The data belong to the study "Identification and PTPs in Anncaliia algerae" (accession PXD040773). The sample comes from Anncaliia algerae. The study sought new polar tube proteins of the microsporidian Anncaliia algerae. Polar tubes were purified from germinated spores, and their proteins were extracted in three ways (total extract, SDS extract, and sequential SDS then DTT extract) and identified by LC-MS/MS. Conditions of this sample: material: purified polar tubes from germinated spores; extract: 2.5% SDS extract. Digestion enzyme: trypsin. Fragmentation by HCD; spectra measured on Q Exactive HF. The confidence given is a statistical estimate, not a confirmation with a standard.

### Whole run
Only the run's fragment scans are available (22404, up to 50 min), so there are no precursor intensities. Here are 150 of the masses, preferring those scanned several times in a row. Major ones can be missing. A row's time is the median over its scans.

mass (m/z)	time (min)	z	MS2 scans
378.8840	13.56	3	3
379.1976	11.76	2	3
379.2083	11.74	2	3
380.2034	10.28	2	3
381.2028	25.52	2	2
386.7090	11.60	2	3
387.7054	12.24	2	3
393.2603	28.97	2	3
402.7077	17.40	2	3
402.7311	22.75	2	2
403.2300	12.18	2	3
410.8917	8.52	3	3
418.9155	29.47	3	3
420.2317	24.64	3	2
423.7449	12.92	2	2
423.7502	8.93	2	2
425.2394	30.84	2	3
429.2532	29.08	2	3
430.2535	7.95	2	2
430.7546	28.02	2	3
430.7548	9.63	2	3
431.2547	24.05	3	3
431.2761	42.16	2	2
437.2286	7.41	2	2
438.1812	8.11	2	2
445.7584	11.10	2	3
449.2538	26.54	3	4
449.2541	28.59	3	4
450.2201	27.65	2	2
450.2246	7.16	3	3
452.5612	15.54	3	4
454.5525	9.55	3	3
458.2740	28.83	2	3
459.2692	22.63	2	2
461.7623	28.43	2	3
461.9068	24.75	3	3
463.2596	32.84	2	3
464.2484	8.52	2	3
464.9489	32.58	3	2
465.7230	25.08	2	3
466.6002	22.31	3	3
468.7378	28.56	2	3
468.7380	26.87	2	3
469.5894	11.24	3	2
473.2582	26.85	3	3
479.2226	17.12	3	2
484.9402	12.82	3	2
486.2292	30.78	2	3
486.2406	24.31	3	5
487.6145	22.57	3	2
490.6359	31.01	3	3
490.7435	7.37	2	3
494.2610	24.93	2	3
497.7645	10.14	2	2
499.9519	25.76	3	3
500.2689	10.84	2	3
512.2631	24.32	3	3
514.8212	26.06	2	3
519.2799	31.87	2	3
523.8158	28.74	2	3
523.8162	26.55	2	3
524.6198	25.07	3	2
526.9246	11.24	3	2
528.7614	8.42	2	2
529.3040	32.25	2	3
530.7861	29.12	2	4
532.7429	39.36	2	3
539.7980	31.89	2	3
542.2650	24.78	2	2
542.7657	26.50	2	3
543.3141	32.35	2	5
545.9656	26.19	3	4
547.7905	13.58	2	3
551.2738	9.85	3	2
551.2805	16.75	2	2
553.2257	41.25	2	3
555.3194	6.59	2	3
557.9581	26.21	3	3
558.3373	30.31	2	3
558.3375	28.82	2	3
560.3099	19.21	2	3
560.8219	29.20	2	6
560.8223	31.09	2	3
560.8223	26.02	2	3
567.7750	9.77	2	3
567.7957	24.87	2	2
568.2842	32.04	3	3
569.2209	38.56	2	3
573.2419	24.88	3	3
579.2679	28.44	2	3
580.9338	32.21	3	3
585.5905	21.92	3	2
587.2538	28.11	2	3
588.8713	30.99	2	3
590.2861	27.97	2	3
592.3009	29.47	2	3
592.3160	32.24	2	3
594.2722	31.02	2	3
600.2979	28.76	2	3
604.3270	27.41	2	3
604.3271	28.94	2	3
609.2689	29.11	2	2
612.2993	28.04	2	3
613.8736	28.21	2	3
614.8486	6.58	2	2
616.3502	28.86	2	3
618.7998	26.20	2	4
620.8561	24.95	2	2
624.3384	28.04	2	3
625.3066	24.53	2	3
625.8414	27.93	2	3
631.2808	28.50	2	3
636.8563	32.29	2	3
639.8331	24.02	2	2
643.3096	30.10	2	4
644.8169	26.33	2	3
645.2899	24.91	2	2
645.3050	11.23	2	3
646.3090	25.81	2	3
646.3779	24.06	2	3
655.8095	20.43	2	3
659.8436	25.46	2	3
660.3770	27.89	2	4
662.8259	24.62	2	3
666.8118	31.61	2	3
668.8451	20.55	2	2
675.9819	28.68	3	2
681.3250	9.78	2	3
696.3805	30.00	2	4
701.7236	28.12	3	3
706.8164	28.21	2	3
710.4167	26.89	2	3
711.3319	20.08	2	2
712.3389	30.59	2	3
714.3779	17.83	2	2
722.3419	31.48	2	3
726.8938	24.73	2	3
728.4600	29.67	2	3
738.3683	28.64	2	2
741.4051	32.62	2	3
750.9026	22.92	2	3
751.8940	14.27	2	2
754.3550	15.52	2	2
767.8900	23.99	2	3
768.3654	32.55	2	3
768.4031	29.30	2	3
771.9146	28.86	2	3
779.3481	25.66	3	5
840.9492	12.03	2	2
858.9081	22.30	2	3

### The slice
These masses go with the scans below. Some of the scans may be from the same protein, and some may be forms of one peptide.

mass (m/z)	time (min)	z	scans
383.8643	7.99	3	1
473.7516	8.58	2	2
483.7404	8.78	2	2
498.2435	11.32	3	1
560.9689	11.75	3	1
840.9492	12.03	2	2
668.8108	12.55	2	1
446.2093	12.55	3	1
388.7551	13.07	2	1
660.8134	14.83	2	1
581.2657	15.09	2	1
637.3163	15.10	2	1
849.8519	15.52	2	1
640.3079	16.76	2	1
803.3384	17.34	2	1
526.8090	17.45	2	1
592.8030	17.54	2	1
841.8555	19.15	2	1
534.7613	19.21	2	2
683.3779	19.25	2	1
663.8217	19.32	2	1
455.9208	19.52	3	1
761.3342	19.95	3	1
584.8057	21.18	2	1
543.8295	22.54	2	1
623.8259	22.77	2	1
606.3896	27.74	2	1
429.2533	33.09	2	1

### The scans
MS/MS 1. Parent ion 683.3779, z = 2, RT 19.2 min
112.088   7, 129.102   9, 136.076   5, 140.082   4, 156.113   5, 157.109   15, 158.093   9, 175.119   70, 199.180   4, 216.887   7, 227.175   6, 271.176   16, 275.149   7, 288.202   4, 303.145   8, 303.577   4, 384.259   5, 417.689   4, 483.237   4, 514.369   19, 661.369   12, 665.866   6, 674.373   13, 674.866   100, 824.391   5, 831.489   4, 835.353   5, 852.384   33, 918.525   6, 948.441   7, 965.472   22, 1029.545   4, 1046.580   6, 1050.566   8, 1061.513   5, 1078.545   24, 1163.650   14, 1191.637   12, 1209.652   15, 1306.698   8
Best hit: RYQSSTELLIR
ID confidence: confident
Protein: Core Histone H2A/H2B/H3 domain-containing protein (H312_01143, A0A059F271)
Assigned peaks: 112.088 -> immonium R-NH3 | 136.076 -> immonium Y | 157.109 -> y1-H2O | 158.093 -> y1-NH3 | 175.119 -> y1 | 199.180 -> int LL-CO | 227.175 -> int LL | 271.176 -> y2-NH3 | 288.202 -> y2 | 303.145 -> b2-NH3 | 384.259 -> y3-NH3 | 417.689 -> b7-H2O 2+ | 483.237 -> b8 2+ | 514.369 -> y4 | 674.373 -> precursor-H2O 2+ | 674.866 -> precursor-NH3 2+ | 824.391 -> a7 | 831.489 -> y7 | 835.353 -> b7-NH3 | 852.384 -> b7 | 918.525 -> y8 | 948.441 -> b8-NH3 | 965.472 -> b8 | 1029.545 -> y9-NH3 | 1046.580 -> y9 | 1061.513 -> b9-NH3 | 1078.545 -> b9 | 1191.637 -> b10 | 1209.652 -> y10

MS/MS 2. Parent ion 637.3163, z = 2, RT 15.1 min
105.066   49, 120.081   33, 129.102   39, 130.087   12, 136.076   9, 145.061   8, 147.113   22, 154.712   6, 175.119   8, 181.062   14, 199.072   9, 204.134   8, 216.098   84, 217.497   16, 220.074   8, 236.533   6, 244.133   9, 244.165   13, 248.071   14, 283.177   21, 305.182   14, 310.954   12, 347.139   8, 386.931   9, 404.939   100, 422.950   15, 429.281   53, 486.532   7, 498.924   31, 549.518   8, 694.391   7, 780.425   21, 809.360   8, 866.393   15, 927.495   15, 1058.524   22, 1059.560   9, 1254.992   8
Best hit: SQMFSYTPGKK
ID confidence: probable
Protein: SHSP domain-containing protein (H312_02494, A0A059EYY4)
Assigned peaks: 120.081 -> immonium F | 129.102 -> y1-H2O | 130.087 -> y1-NH3 | 136.076 -> immonium Y | 147.113 -> y1 | 199.072 -> b2-NH3 | 216.098 -> b2 | 283.177 -> int PGK | 347.139 -> b3 | 429.281 -> y4 | 780.425 -> y7 | 927.495 -> y8

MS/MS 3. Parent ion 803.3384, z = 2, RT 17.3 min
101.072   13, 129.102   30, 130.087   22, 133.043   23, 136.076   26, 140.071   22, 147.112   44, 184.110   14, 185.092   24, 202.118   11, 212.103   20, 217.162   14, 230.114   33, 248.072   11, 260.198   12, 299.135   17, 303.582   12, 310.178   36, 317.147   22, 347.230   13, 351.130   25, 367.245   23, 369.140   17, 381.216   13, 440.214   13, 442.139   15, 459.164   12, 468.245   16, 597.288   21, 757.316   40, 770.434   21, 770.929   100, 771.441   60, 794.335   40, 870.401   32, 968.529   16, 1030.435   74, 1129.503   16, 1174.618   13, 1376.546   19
Best hit: QTSC(+57.02)VC(+57.02)LC(+57.02)ESAYK
ID confidence: confident
Protein: 60S ribosomal protein L8 (H312_03262, A0A059EX71)
Assigned peaks: 101.072 -> a1 | 129.102 -> y1-H2O | 130.087 -> y1-NH3 | 133.043 -> immonium C(cam) | 136.076 -> immonium Y | 147.112 -> y1 | 202.118 -> a2 | 212.103 -> b2-H2O | 230.114 -> b2 | 248.072 -> int SC(+57.02) | 299.135 -> b3-H2O | 310.178 -> y2 | 317.147 -> b3 | 381.216 -> y3 | 459.164 -> b4-H2O | 468.245 -> y4 | 597.288 -> y5 | 757.316 -> y6 | 794.335 -> precursor-H2O 2+ | 870.401 -> y7 | 1030.435 -> y8 | 1129.503 -> y9 | 1376.546 -> y11

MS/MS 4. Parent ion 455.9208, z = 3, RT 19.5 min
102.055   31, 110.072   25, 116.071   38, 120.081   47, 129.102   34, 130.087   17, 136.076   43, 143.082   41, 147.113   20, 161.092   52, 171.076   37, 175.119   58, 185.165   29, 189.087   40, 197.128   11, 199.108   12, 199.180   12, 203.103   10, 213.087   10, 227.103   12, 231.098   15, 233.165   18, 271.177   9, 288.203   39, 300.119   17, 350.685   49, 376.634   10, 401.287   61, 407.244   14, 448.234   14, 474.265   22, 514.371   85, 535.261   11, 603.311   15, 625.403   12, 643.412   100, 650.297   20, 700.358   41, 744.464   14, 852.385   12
Same neutral mass as scan 1, in a different charge state and at about the same time. Recurring here: scan 1's b7, y1, y2 and y4.
Best hit: RYQSSTELLIR
ID confidence: confident
Protein: Core Histone H2A/H2B/H3 domain-containing protein (H312_01143, A0A059F271)
Assigned peaks: 102.055 -> immonium E | 136.076 -> immonium Y | 161.092 -> int ST-CO | 171.076 -> int ST-H2O | 175.119 -> y1 | 189.087 -> int ST | 203.103 -> int TE-CO | 213.087 -> int TE-H2O | 231.098 -> int TE | 271.177 -> y2-NH3 | 288.203 -> y2 | 401.287 -> y3 | 407.244 -> y7-H2O 2+ | 448.234 -> b3 | 514.371 -> y4 | 535.261 -> b4 | 625.403 -> y5-H2O | 643.412 -> y5 | 744.464 -> y6 | 852.385 -> b7

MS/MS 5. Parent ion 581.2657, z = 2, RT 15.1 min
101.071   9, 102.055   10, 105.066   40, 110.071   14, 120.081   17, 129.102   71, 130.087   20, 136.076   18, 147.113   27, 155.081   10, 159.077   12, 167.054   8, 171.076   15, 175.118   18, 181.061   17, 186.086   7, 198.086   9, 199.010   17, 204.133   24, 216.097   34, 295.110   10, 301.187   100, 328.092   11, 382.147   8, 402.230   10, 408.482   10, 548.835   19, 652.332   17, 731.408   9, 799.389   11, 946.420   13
Best hit: SQM(+15.99)FSYTPGK
ID confidence: confident
Protein: SHSP domain-containing protein (H312_02494, A0A059EYY4)
Assigned peaks: 101.071 -> immonium Q | 120.081 -> immonium F | 129.102 -> y1-H2O | 130.087 -> y1-NH3 | 136.076 -> immonium Y | 147.113 -> y1 | 155.081 -> int PG | 198.086 -> b2-H2O | 204.133 -> y2 | 216.097 -> b2 | 295.110 -> int M(+15.99)F | 301.187 -> y3 | 402.230 -> y4 | 652.332 -> y6 | 799.389 -> y7 | 946.420 -> y8

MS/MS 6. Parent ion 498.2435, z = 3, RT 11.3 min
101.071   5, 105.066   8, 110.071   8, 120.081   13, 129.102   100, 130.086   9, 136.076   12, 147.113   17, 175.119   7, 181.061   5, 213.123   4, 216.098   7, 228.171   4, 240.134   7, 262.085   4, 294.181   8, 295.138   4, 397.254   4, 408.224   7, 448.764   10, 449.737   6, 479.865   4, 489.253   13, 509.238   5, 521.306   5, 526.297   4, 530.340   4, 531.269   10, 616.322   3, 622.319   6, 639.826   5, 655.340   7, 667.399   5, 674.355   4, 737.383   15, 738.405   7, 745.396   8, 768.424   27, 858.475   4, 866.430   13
Best hit: M(+15.99)NGLYC(+57.02)AHNLKR
ID confidence: confident
Protein: Uncharacterized protein (H312_01000, A0A059F3A5)
Assigned peaks: 110.071 -> immonium H | 136.076 -> immonium Y | 175.119 -> y1 | 262.085 -> b2 | 449.737 -> y7 2+ | 530.340 -> y4 | 531.269 -> y8 2+ | 616.322 -> y10 2+ | 667.399 -> y5

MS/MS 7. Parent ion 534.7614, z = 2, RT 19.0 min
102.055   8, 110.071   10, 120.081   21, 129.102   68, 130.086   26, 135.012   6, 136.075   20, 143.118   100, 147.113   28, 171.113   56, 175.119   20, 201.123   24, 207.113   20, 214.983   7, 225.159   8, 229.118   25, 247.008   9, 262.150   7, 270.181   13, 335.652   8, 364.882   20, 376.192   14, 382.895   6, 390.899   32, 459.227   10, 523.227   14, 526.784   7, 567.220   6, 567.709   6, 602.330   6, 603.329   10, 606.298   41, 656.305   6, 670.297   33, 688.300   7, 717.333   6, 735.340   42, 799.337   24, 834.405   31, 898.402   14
Best hit: GIVEFM(+15.99)NSR
ID confidence: confident
Protein: Ferritin (H312_00969, A0A059F379)
Assigned peaks: 102.055 -> immonium E | 120.081 -> immonium F | 143.118 -> a2 | 171.113 -> b2 | 175.119 -> y1 | 262.150 -> y2 | 270.181 -> b3 | 335.652 -> y5 2+ | 376.192 -> y3 | 459.227 -> y4-CH4SO | 523.227 -> y4 | 606.298 -> y5-CH4SO | 670.297 -> y5 | 735.340 -> y6-CH4SO | 799.337 -> y6 | 834.405 -> y7-CH4SO | 898.402 -> y7

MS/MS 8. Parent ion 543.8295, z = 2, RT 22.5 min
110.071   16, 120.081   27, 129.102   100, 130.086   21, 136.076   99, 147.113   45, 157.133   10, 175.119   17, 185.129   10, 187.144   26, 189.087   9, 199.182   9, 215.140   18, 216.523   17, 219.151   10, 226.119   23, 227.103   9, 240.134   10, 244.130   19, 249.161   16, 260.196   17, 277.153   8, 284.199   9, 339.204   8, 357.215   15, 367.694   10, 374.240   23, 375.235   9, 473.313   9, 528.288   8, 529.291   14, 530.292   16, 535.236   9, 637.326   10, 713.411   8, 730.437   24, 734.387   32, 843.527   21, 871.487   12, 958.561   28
Best hit: KDLGSLVNLK
ID confidence: confident
Protein: 60S ribosomal protein L8 (H312_03262, A0A059EX71)
Assigned peaks: 129.102 -> y1-H2O | 130.086 -> y1-NH3 | 147.113 -> y1 | 226.119 -> b2-H2O | 227.103 -> b2-NH3 | 244.130 -> b2 | 260.196 -> y2 | 339.204 -> b3-H2O | 357.215 -> b3 | 374.240 -> y3 | 473.313 -> y4 | 713.411 -> b7 | 730.437 -> y7 | 843.527 -> y8 | 958.561 -> y9

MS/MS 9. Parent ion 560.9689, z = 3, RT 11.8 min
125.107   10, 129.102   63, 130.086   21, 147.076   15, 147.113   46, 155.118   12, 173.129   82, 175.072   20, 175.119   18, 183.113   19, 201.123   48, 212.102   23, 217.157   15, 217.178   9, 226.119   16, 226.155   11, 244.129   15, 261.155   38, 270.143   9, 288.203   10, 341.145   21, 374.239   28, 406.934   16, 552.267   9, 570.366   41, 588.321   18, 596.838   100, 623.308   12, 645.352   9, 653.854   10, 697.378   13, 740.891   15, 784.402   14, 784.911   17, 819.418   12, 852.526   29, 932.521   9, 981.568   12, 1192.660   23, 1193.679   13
Best hit: LSSSNPNEGPKPVLNK
ID confidence: confident
Protein: 60S ribosomal protein L8 (H312_03262, A0A059EX71)
Assigned peaks: 129.102 -> y1-H2O | 130.086 -> y1-NH3 | 147.076 -> int SS-CO | 147.113 -> y1 | 173.129 -> a2 | 175.072 -> int SS | 183.113 -> b2-H2O | 201.123 -> b2 | 212.102 -> int NP | 226.155 -> int PK | 244.129 -> y2-NH3 | 261.155 -> y2 | 270.143 -> b3-H2O | 341.145 -> int PNE | 374.239 -> y3 | 570.366 -> y5 | 588.321 -> y11-NH3 2+ | 596.838 -> y11 2+ | 645.352 -> y12-NH3 2+ | 653.854 -> y12 2+ | 697.378 -> y13 2+ | 740.891 -> y14 2+ | 784.402 -> y15 2+ | 784.911 -> y15 2+ iso1 | 852.526 -> y8 | 981.568 -> y9 | 1192.660 -> y11

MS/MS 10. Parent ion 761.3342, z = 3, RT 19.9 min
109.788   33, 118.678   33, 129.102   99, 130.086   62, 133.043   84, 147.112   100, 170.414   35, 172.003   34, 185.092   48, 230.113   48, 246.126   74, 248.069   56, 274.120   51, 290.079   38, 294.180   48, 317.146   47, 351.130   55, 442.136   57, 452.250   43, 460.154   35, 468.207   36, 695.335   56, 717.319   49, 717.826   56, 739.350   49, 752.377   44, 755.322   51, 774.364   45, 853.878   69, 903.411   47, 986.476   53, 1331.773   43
Compared with scan 3, the neutral mass is about 676.32 Da heavier. The peaks in common include scan 3's b2, b3 and y1.
Best hit: QTSC(+57.02)VC(+57.02)LC(+57.02)ESAYKDQASFK
ID confidence: confident
Protein: 60S ribosomal protein L8 (H312_03262, A0A059EX71)
Assigned peaks: 129.102 -> y1-H2O | 130.086 -> y1-NH3 | 133.043 -> immonium C(cam) | 147.112 -> y1 | 230.113 -> b2 | 246.126 -> int C(+57.02)L-CO | 248.069 -> int SC(+57.02) | 274.120 -> int C(+57.02)L | 290.079 -> int C(+57.02)E | 294.180 -> y2 | 317.146 -> b3 | 452.250 -> y4 | 695.335 -> y6 | 717.319 -> y12 2+ | 717.826 -> y12 2+ iso1 | 755.322 -> precursor-H2O 3+ | 853.878 -> y14 2+ | 903.411 -> y15 2+

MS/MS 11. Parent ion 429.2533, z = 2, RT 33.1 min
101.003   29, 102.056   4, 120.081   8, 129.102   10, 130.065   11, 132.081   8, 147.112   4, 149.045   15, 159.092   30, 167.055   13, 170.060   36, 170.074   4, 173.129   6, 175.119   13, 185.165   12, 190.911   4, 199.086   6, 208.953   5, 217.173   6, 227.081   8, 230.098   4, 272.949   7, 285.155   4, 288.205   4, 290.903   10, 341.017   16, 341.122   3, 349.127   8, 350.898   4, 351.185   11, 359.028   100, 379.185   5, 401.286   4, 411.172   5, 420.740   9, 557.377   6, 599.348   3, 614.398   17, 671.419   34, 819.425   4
Best hit: WGGGVLLR
ID confidence: confident
Protein: 60S ribosomal protein L8 (H312_03262, A0A059EX71)
Assigned peaks: 159.092 -> immonium W | 175.119 -> y1 | 288.205 -> y2 | 401.286 -> y3 | 420.740 -> precursor-NH3 2+ | 557.377 -> y5 | 614.398 -> y6 | 671.419 -> y7

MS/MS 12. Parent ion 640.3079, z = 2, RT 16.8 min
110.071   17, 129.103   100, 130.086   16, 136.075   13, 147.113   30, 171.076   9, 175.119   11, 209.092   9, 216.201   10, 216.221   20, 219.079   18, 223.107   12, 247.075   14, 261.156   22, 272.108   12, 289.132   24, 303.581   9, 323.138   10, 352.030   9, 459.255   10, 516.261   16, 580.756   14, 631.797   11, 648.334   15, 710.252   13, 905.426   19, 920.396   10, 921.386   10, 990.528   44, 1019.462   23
Best hit: DMLRPYENNK
ID confidence: probable
Protein: Inorganic phosphate transporter (H312_01093, A0A059F2V0)
Assigned peaks: 129.103 -> y1-H2O | 130.086 -> y1-NH3 | 136.075 -> immonium Y | 147.113 -> y1 | 219.079 -> a2 | 247.075 -> b2 | 261.156 -> y2 | 516.261 -> b4 | 631.797 -> precursor-NH3 2+ | 905.426 -> b7 | 1019.462 -> b8

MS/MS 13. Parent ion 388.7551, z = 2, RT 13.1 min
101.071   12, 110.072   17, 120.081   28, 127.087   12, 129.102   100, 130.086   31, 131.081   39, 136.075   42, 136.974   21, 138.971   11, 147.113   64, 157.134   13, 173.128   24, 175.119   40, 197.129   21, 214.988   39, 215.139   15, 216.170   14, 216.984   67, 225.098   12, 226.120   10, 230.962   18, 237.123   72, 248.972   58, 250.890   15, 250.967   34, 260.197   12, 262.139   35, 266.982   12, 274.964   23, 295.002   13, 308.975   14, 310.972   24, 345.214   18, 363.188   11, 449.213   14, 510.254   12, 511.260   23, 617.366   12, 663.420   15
Best hit: unidentified

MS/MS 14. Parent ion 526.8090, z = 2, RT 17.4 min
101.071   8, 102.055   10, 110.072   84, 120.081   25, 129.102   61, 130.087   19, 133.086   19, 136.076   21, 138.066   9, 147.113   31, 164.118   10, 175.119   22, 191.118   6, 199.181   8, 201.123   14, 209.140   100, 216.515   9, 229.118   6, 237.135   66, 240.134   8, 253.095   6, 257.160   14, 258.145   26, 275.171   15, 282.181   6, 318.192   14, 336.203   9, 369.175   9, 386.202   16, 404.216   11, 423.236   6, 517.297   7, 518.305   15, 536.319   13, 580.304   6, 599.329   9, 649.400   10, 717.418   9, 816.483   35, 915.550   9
Best hit: HVVSLIEQK
ID confidence: confident
Protein: 60S ribosomal protein L8 (H312_03262, A0A059EX71)
Assigned peaks: 101.071 -> immonium Q | 102.055 -> immonium E | 110.072 -> immonium H | 129.102 -> y1-H2O | 130.087 -> y1-NH3 | 147.113 -> y1 | 201.123 -> int SL | 209.140 -> a2 | 237.135 -> b2 | 257.160 -> y2-H2O | 258.145 -> y2-NH3 | 275.171 -> y2 | 318.192 -> b3-H2O | 336.203 -> b3 | 386.202 -> y3-H2O | 404.216 -> y3 | 423.236 -> b4 | 517.297 -> y4 | 536.319 -> b5 | 649.400 -> b6 | 717.418 -> y6 | 816.483 -> y7 | 915.550 -> y8

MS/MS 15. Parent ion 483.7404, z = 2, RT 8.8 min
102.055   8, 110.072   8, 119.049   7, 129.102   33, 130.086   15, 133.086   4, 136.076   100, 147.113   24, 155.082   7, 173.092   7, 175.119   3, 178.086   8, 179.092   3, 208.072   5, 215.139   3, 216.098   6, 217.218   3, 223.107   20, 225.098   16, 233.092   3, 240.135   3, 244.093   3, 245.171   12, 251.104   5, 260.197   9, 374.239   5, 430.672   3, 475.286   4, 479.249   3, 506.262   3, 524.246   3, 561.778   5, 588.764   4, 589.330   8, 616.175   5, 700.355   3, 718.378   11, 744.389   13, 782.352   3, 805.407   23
Best hit: not identified

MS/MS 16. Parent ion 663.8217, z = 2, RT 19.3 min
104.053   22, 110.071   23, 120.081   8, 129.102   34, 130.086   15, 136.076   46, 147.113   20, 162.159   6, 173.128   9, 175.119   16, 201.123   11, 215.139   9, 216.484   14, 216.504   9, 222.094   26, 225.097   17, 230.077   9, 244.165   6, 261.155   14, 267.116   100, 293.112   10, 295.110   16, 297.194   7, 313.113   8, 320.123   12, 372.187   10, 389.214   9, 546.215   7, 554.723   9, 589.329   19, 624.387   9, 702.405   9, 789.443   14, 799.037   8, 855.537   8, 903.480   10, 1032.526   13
Best hit: MYENSLSLQNK
ID confidence: confident
Protein: SHSP domain-containing protein (H312_02494, A0A059EYY4)
Assigned peaks: 104.053 -> immonium M | 129.102 -> y1-H2O | 130.086 -> y1-NH3 | 136.076 -> immonium Y | 147.113 -> y1 | 173.128 -> int SL-CO | 201.123 -> int SL | 261.155 -> y2 | 267.116 -> a2 | 293.112 -> int YE | 295.110 -> b2 | 372.187 -> y3-NH3 | 389.214 -> y3 | 589.329 -> y5 | 702.405 -> y6 | 789.443 -> y7 | 903.480 -> y8 | 1032.526 -> y9

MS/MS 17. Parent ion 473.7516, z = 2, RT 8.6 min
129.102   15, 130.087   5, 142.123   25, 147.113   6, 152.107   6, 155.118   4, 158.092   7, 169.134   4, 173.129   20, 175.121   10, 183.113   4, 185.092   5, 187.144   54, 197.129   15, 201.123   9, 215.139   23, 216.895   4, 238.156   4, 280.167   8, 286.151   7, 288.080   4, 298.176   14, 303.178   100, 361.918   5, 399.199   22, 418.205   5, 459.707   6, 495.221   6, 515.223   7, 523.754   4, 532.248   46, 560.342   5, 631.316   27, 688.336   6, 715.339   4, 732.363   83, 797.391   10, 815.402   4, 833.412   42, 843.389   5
Best hit: ITTVNDQR
ID confidence: confident
Protein: Inorganic phosphate transporter (H312_01093, A0A059F2V0)
Assigned peaks: 158.092 -> y1-NH3 | 173.129 -> int TV-CO | 175.121 -> y1 | 183.113 -> int TV-H2O | 187.144 -> a2 | 197.129 -> b2-H2O | 201.123 -> int TV | 215.139 -> b2 | 286.151 -> y2-NH3 | 298.176 -> b3-H2O | 303.178 -> y2 | 418.205 -> y3 | 515.223 -> y4-NH3 | 532.248 -> y4 | 631.316 -> y5 | 715.339 -> y6-NH3 | 732.363 -> y6 | 815.402 -> y7-H2O | 833.412 -> y7

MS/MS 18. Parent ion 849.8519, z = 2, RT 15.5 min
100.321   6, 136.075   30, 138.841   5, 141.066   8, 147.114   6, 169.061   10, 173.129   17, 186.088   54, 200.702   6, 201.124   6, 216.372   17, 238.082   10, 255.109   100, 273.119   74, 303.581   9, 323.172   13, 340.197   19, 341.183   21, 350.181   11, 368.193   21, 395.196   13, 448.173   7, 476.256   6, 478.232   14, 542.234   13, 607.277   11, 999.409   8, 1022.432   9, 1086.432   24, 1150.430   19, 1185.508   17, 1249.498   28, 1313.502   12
Best hit: ANSIYSDNYEM(+15.99)TM(+15.99)K
ID confidence: confident
Protein: 60S ribosomal protein L8 (H312_03262, A0A059EX71)
Assigned peaks: 136.075 -> immonium Y | 147.114 -> y1 | 169.061 -> b2-NH3 | 173.129 -> int SI-CO | 186.088 -> b2 | 201.124 -> int SI | 255.109 -> b3-H2O | 273.119 -> b3 | 368.193 -> b4-H2O | 395.196 -> y3 | 478.232 -> y4-CH4SO | 542.234 -> y4 | 607.277 -> y5-CH4SO | 999.409 -> y8-CH4SO | 1150.430 -> y9 | 1249.498 -> y10-CH4SO | 1313.502 -> y10

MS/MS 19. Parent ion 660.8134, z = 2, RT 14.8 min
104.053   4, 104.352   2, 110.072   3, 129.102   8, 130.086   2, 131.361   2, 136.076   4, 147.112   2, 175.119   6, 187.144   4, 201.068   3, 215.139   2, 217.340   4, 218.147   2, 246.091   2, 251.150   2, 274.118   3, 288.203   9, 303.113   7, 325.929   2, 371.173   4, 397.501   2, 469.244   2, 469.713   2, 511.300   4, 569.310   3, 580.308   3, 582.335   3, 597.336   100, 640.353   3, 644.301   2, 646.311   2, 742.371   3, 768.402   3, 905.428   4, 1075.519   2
Best hit: MNGLYC(+57.02)AHNLK
ID confidence: confident
Protein: Uncharacterized protein (H312_01000, A0A059F3A5)
Assigned peaks: 104.053 -> immonium M | 110.072 -> immonium H | 129.102 -> y1-H2O | 130.086 -> y1-NH3 | 136.076 -> immonium Y | 147.112 -> y1 | 246.091 -> b2 | 303.113 -> b3 | 511.300 -> y4 | 582.335 -> y5 | 742.371 -> y6 | 905.428 -> y7 | 1075.519 -> y9

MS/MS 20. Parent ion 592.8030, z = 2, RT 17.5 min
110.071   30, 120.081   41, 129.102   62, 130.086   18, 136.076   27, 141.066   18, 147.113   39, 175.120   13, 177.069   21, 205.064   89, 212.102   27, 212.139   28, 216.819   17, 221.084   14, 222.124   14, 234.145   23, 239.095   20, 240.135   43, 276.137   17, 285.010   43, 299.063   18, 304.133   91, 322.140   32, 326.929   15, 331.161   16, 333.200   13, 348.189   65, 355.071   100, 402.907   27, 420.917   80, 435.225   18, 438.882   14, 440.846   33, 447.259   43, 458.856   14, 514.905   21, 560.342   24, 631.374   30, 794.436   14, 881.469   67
Best hit: M(+15.99)GVSYAIVNSK
ID confidence: confident
Protein: 60S ribosomal protein L8 (H312_03262, A0A059EX71)
Assigned peaks: 129.102 -> y1-H2O | 130.086 -> y1-NH3 | 136.076 -> immonium Y | 141.066 -> b2-CH4SO | 147.113 -> y1 | 177.069 -> a2 | 205.064 -> b2 | 234.145 -> y2 | 240.135 -> b3-CH4SO | 276.137 -> a3 | 304.133 -> b3 | 322.140 -> int SYA | 331.161 -> y3-NH3 | 348.189 -> y3 | 435.225 -> int SYAI | 447.259 -> y4 | 560.342 -> y5 | 631.374 -> y6 | 794.436 -> y7 | 881.469 -> y8

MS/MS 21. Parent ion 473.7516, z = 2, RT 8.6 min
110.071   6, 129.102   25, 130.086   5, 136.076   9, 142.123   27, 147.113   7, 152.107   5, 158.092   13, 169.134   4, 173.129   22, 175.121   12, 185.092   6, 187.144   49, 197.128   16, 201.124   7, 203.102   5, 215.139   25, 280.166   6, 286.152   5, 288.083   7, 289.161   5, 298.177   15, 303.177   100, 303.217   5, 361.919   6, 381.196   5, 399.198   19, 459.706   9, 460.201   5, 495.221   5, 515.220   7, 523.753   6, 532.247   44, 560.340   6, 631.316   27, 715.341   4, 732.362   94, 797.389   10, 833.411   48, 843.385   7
Same precursor as scan 17 and at about the same time. The peaks in common include scan 17's b2, y1, y2, y4, y5, y6 and y7.
Best hit: ITTVNDQR
ID confidence: confident
Protein: Inorganic phosphate transporter (H312_01093, A0A059F2V0)
Assigned peaks: 158.092 -> y1-NH3 | 173.129 -> int TV-CO | 175.121 -> y1 | 185.092 -> int TT-H2O | 187.144 -> a2 | 197.128 -> b2-H2O | 201.124 -> int TV | 203.102 -> int TT | 215.139 -> b2 | 286.152 -> y2-NH3 | 298.177 -> b3-H2O | 303.177 -> y2 | 515.220 -> y4-NH3 | 532.247 -> y4 | 631.316 -> y5 | 715.341 -> y6-NH3 | 732.362 -> y6 | 833.411 -> y7

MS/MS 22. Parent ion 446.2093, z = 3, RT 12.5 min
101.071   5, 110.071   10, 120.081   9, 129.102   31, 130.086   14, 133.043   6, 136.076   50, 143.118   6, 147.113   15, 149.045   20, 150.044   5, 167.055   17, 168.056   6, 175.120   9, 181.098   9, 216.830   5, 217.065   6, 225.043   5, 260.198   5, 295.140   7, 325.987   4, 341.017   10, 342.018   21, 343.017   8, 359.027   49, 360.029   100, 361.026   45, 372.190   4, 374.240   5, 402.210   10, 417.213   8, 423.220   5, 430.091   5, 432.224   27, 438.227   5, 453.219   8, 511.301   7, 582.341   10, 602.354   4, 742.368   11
Relative to scan 19, the neutral mass is about 15.99 Da heavier. The peaks in common include scan 19's y1, y4, y5 and y6.
Best hit: M(+15.99)NGLYC(+57.02)AHNLK
ID confidence: confident
Protein: Uncharacterized protein (H312_01000, A0A059F3A5)
Assigned peaks: 110.071 -> immonium H | 129.102 -> y1-H2O | 130.086 -> y1-NH3 | 133.043 -> immonium C(cam) | 136.076 -> immonium Y | 147.113 -> y1 | 260.198 -> y2 | 374.240 -> y3 | 453.219 -> y7 2+ | 511.301 -> y4 | 582.341 -> y5 | 742.368 -> y6

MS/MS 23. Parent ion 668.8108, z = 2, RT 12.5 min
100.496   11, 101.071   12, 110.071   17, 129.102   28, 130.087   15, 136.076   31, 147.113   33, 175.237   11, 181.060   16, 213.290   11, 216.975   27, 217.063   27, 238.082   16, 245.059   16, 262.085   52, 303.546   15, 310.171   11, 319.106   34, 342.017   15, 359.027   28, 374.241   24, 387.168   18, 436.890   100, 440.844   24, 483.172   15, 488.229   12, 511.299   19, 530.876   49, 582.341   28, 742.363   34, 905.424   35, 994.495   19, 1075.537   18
Same neutral mass as scan 22, at another charge and at about the same time. Recurring here: that scan's y1, y3, y4, y5 and y6.
Best hit: M(+15.99)NGLYC(+57.02)AHNLK
ID confidence: confident
Protein: Uncharacterized protein (H312_01000, A0A059F3A5)
Assigned peaks: 110.071 -> immonium H | 129.102 -> y1-H2O | 130.087 -> y1-NH3 | 136.076 -> immonium Y | 147.113 -> y1 | 245.059 -> b2-NH3 | 262.085 -> b2 | 319.106 -> b3 | 374.241 -> y3 | 511.299 -> y4 | 582.341 -> y5 | 742.363 -> y6 | 905.424 -> y7 | 1075.537 -> y9

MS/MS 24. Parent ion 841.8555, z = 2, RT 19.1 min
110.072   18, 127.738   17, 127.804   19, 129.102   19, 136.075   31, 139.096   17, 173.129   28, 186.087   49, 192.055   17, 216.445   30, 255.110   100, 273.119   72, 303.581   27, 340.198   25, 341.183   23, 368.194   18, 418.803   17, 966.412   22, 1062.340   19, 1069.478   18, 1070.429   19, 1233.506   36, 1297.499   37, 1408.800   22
Best hit: ANSIYSDNYEM(+15.99)TMK
ID confidence: unlikely
Also possible: ANSIYSDNYEMTM(+15.99)K [unlikely]
Positional isomers that this scan does not fully resolve.
Protein: 60S ribosomal protein L8 (H312_03262, A0A059EX71), if the peptide is right
Assigned peaks (best match): 129.102 -> y1-H2O | 136.075 -> immonium Y | 186.087 -> b2 | 255.110 -> b3-H2O | 273.119 -> b3 | 368.194 -> b4-H2O | 1233.506 -> y10-CH4SO | 1297.499 -> y10

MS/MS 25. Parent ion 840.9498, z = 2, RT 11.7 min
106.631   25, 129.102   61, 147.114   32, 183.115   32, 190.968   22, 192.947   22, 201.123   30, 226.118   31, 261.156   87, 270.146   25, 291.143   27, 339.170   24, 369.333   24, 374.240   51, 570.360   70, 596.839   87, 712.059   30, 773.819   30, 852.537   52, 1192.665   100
Same neutral mass as scan 9, in a different charge state and at about the same time. The peaks in common include scan 9's b2, y1, y2, y3, y5, y8, y11 and y11 2+.
Best hit: LSSSNPNEGPKPVLNK
ID confidence: probable
Protein: 60S ribosomal protein L8 (H312_03262, A0A059EX71)
Assigned peaks: 129.102 -> y1-H2O | 147.114 -> y1 | 183.115 -> b2-H2O | 201.123 -> b2 | 261.156 -> y2 | 270.146 -> b3-H2O | 374.240 -> y3 | 570.360 -> y5 | 596.839 -> y11 2+ | 852.537 -> y8 | 1192.665 -> y11

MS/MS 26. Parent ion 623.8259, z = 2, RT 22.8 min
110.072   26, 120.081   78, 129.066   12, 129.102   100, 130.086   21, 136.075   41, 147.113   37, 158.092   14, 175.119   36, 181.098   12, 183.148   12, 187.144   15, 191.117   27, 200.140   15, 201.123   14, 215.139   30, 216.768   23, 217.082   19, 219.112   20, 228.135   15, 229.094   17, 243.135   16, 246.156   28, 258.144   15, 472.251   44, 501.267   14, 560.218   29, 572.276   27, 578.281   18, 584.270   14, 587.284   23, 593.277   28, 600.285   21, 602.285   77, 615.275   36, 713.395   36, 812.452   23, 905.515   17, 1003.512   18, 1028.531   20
Best hit: FASEVQIPEAR
ID confidence: confident
Protein: Uncharacterized protein (H312_03446, A0A059EW86)
Assigned peaks: 120.081 -> immonium F | 158.092 -> y1-NH3 | 175.119 -> y1 | 191.117 -> a2 | 219.112 -> b2 | 246.156 -> y2 | 472.251 -> y4 | 713.395 -> y6 | 812.452 -> y7 | 1028.531 -> y9

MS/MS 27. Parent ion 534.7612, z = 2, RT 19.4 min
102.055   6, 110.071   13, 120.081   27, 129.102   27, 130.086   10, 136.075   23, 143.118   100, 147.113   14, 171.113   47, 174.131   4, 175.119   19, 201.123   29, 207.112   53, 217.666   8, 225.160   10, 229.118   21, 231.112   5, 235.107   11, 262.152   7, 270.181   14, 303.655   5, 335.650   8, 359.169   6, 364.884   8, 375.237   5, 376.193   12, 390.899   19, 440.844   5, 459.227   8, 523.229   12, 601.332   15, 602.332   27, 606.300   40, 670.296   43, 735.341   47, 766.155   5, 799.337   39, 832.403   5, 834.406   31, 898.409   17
The same precursor as scan 7 and at about the same time. Shared peaks include that scan's y1, y2, y3, y4, y5, y5 2+, y6 and y7.
Best hit: GIVEFM(+15.99)NSR
ID confidence: confident
Protein: Ferritin (H312_00969, A0A059F379)
Assigned peaks: 102.055 -> immonium E | 120.081 -> immonium F | 143.118 -> a2 | 171.113 -> b2 | 175.119 -> y1 | 201.123 -> int VE-CO | 229.118 -> int VE | 262.152 -> y2 | 270.181 -> b3 | 303.655 -> y5-CH4SO 2+ | 335.650 -> y5 2+ | 359.169 -> y3-NH3 | 376.193 -> y3 | 459.227 -> y4-CH4SO | 523.229 -> y4 | 606.300 -> y5-CH4SO | 670.296 -> y5 | 735.341 -> y6-CH4SO | 799.337 -> y6 | 834.406 -> y7-CH4SO | 898.409 -> y7

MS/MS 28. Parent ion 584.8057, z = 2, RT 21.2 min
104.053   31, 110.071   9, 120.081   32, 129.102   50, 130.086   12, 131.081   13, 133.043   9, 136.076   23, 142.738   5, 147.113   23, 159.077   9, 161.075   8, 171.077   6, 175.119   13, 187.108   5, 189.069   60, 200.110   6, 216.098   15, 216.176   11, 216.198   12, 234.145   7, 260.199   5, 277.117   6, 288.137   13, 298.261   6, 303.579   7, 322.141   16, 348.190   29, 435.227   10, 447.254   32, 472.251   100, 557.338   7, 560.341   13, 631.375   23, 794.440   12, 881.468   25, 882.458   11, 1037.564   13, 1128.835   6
Against scan 20, the neutral mass is about 15.99 Da lighter. The peaks in common include that scan's y1, y2, y3, y4, y5, y6, y7 and y8. Moved by the same mass: scan 20's b2 to 189.069, b3 to 288.137.
Best hit: MGVSYAIVNSK
ID confidence: confident
Protein: 60S ribosomal protein L8 (H312_03262, A0A059EX71)
Assigned peaks: 104.053 -> immonium M | 129.102 -> y1-H2O | 130.086 -> y1-NH3 | 136.076 -> immonium Y | 147.113 -> y1 | 161.075 -> a2 | 187.108 -> int VS | 189.069 -> b2 | 234.145 -> y2 | 288.137 -> b3 | 322.141 -> int SYA | 348.190 -> y3 | 435.227 -> int SYAI | 447.254 -> y4 | 560.341 -> y5 | 631.375 -> y6 | 794.440 -> y7 | 881.468 -> y8 | 1037.564 -> y10

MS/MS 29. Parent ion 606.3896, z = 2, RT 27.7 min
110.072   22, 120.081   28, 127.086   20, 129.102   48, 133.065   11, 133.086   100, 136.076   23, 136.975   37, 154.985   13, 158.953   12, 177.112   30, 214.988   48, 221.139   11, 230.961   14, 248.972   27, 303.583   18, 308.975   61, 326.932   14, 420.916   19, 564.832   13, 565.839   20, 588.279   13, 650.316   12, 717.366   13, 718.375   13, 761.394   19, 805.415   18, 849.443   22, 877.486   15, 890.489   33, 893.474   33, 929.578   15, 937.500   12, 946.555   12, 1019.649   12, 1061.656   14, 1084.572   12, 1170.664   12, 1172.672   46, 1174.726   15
Best hit: not identified

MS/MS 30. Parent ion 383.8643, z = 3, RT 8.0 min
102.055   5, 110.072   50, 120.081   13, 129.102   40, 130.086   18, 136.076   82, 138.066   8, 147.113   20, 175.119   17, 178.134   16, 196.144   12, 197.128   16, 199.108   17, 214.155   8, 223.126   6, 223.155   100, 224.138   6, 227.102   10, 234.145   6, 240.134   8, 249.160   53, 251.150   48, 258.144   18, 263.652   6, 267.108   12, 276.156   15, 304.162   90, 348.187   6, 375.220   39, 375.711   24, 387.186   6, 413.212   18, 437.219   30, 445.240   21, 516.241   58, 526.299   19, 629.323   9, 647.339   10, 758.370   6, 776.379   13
Best hit: YIPENKEEK
ID confidence: confident
Protein: 60S ribosomal protein L8 (H312_03262, A0A059EX71)
Assigned peaks: 102.055 -> immonium E | 129.102 -> y1-H2O | 130.086 -> y1-NH3 | 136.076 -> immonium Y | 147.113 -> y1 | 249.160 -> a2 | 258.144 -> y2-H2O | 276.156 -> y2 | 387.186 -> y3-H2O | 437.219 -> y7 2+ | 629.323 -> y5-H2O | 647.339 -> y5 | 758.370 -> y6-H2O | 776.379 -> y6

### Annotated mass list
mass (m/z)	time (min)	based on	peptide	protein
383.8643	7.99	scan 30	YIPENKEEK	60S ribosomal protein L8 (A0A059EX71)
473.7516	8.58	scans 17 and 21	ITTVNDQR	Inorganic phosphate transporter (A0A059F2V0)
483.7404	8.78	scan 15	unassigned	-
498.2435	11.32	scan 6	M(+15.99)NGLYC(+57.02)AHNLKR	Uncharacterized protein (A0A059F3A5)
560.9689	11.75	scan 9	LSSSNPNEGPKPVLNK	60S ribosomal protein L8 (A0A059EX71)
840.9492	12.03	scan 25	LSSSNPNEGPKPVLNK	60S ribosomal protein L8 (A0A059EX71)
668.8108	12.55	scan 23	M(+15.99)NGLYC(+57.02)AHNLK	Uncharacterized protein (A0A059F3A5)
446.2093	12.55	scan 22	M(+15.99)NGLYC(+57.02)AHNLK	Uncharacterized protein (A0A059F3A5)
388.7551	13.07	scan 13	unassigned	-
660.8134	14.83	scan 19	MNGLYC(+57.02)AHNLK	Uncharacterized protein (A0A059F3A5)
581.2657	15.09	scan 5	SQM(+15.99)FSYTPGK	SHSP domain-containing protein (A0A059EYY4)
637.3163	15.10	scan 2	SQMFSYTPGKK	SHSP domain-containing protein (A0A059EYY4)
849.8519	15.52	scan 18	ANSIYSDNYEM(+15.99)TM(+15.99)K	60S ribosomal protein L8 (A0A059EX71)
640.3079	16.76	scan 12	DMLRPYENNK	Inorganic phosphate transporter (A0A059F2V0)
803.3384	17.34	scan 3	QTSC(+57.02)VC(+57.02)LC(+57.02)ESAYK	60S ribosomal protein L8 (A0A059EX71)
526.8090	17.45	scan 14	HVVSLIEQK	60S ribosomal protein L8 (A0A059EX71)
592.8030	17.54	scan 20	M(+15.99)GVSYAIVNSK	60S ribosomal protein L8 (A0A059EX71)
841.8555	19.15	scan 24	ANSIYSDNYEM(+15.99)TMK (only a guess)	60S ribosomal protein L8 (A0A059EX71), if the peptide is right
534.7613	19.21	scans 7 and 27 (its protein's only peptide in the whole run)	GIVEFM(+15.99)NSR	Ferritin (A0A059F379) (rests on one peptide)
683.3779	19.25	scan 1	RYQSSTELLIR	Core Histone H2A/H2B/H3 domain-containing protein (A0A059F271)
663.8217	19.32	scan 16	MYENSLSLQNK	SHSP domain-containing protein (A0A059EYY4)
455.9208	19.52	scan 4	RYQSSTELLIR	Core Histone H2A/H2B/H3 domain-containing protein (A0A059F271)
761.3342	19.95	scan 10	QTSC(+57.02)VC(+57.02)LC(+57.02)ESAYKDQASFK	60S ribosomal protein L8 (A0A059EX71)
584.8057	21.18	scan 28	MGVSYAIVNSK	60S ribosomal protein L8 (A0A059EX71)
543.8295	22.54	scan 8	KDLGSLVNLK	60S ribosomal protein L8 (A0A059EX71)
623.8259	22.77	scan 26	FASEVQIPEAR	Uncharacterized protein (A0A059EW86)
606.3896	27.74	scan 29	unassigned	-
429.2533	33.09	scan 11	WGGGVLLR	60S ribosomal protein L8 (A0A059EX71)

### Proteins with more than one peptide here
- Scans 2, 5 and 16: 3 peptides of SHSP domain-containing protein (H312_02494, A0A059EYY4). These scans cover residues 1-11 and 67-77 of its 100 residues.
- Scans 3, 8, 9, 10, 11, 14, 18, 20, 25, 28 and 30: 9 peptides of 60S ribosomal protein L8 (H312_03262, A0A059EX71). These scans cover residues 73-81, 85-100, 105-113, 140-179, 185-198 and 200-207 of its 212 residues. Scan 24 may belong here too.
- Scans 6, 19, 22 and 23: 2 peptides of Uncharacterized protein (H312_01000, A0A059F3A5). These scans cover residues 1-12 of its 52 residues.
- Scans 12, 17 and 21: 2 peptides of Inorganic phosphate transporter (H312_01093, A0A059F2V0). These scans cover residues 60-67 and 146-155 of its 183 residues.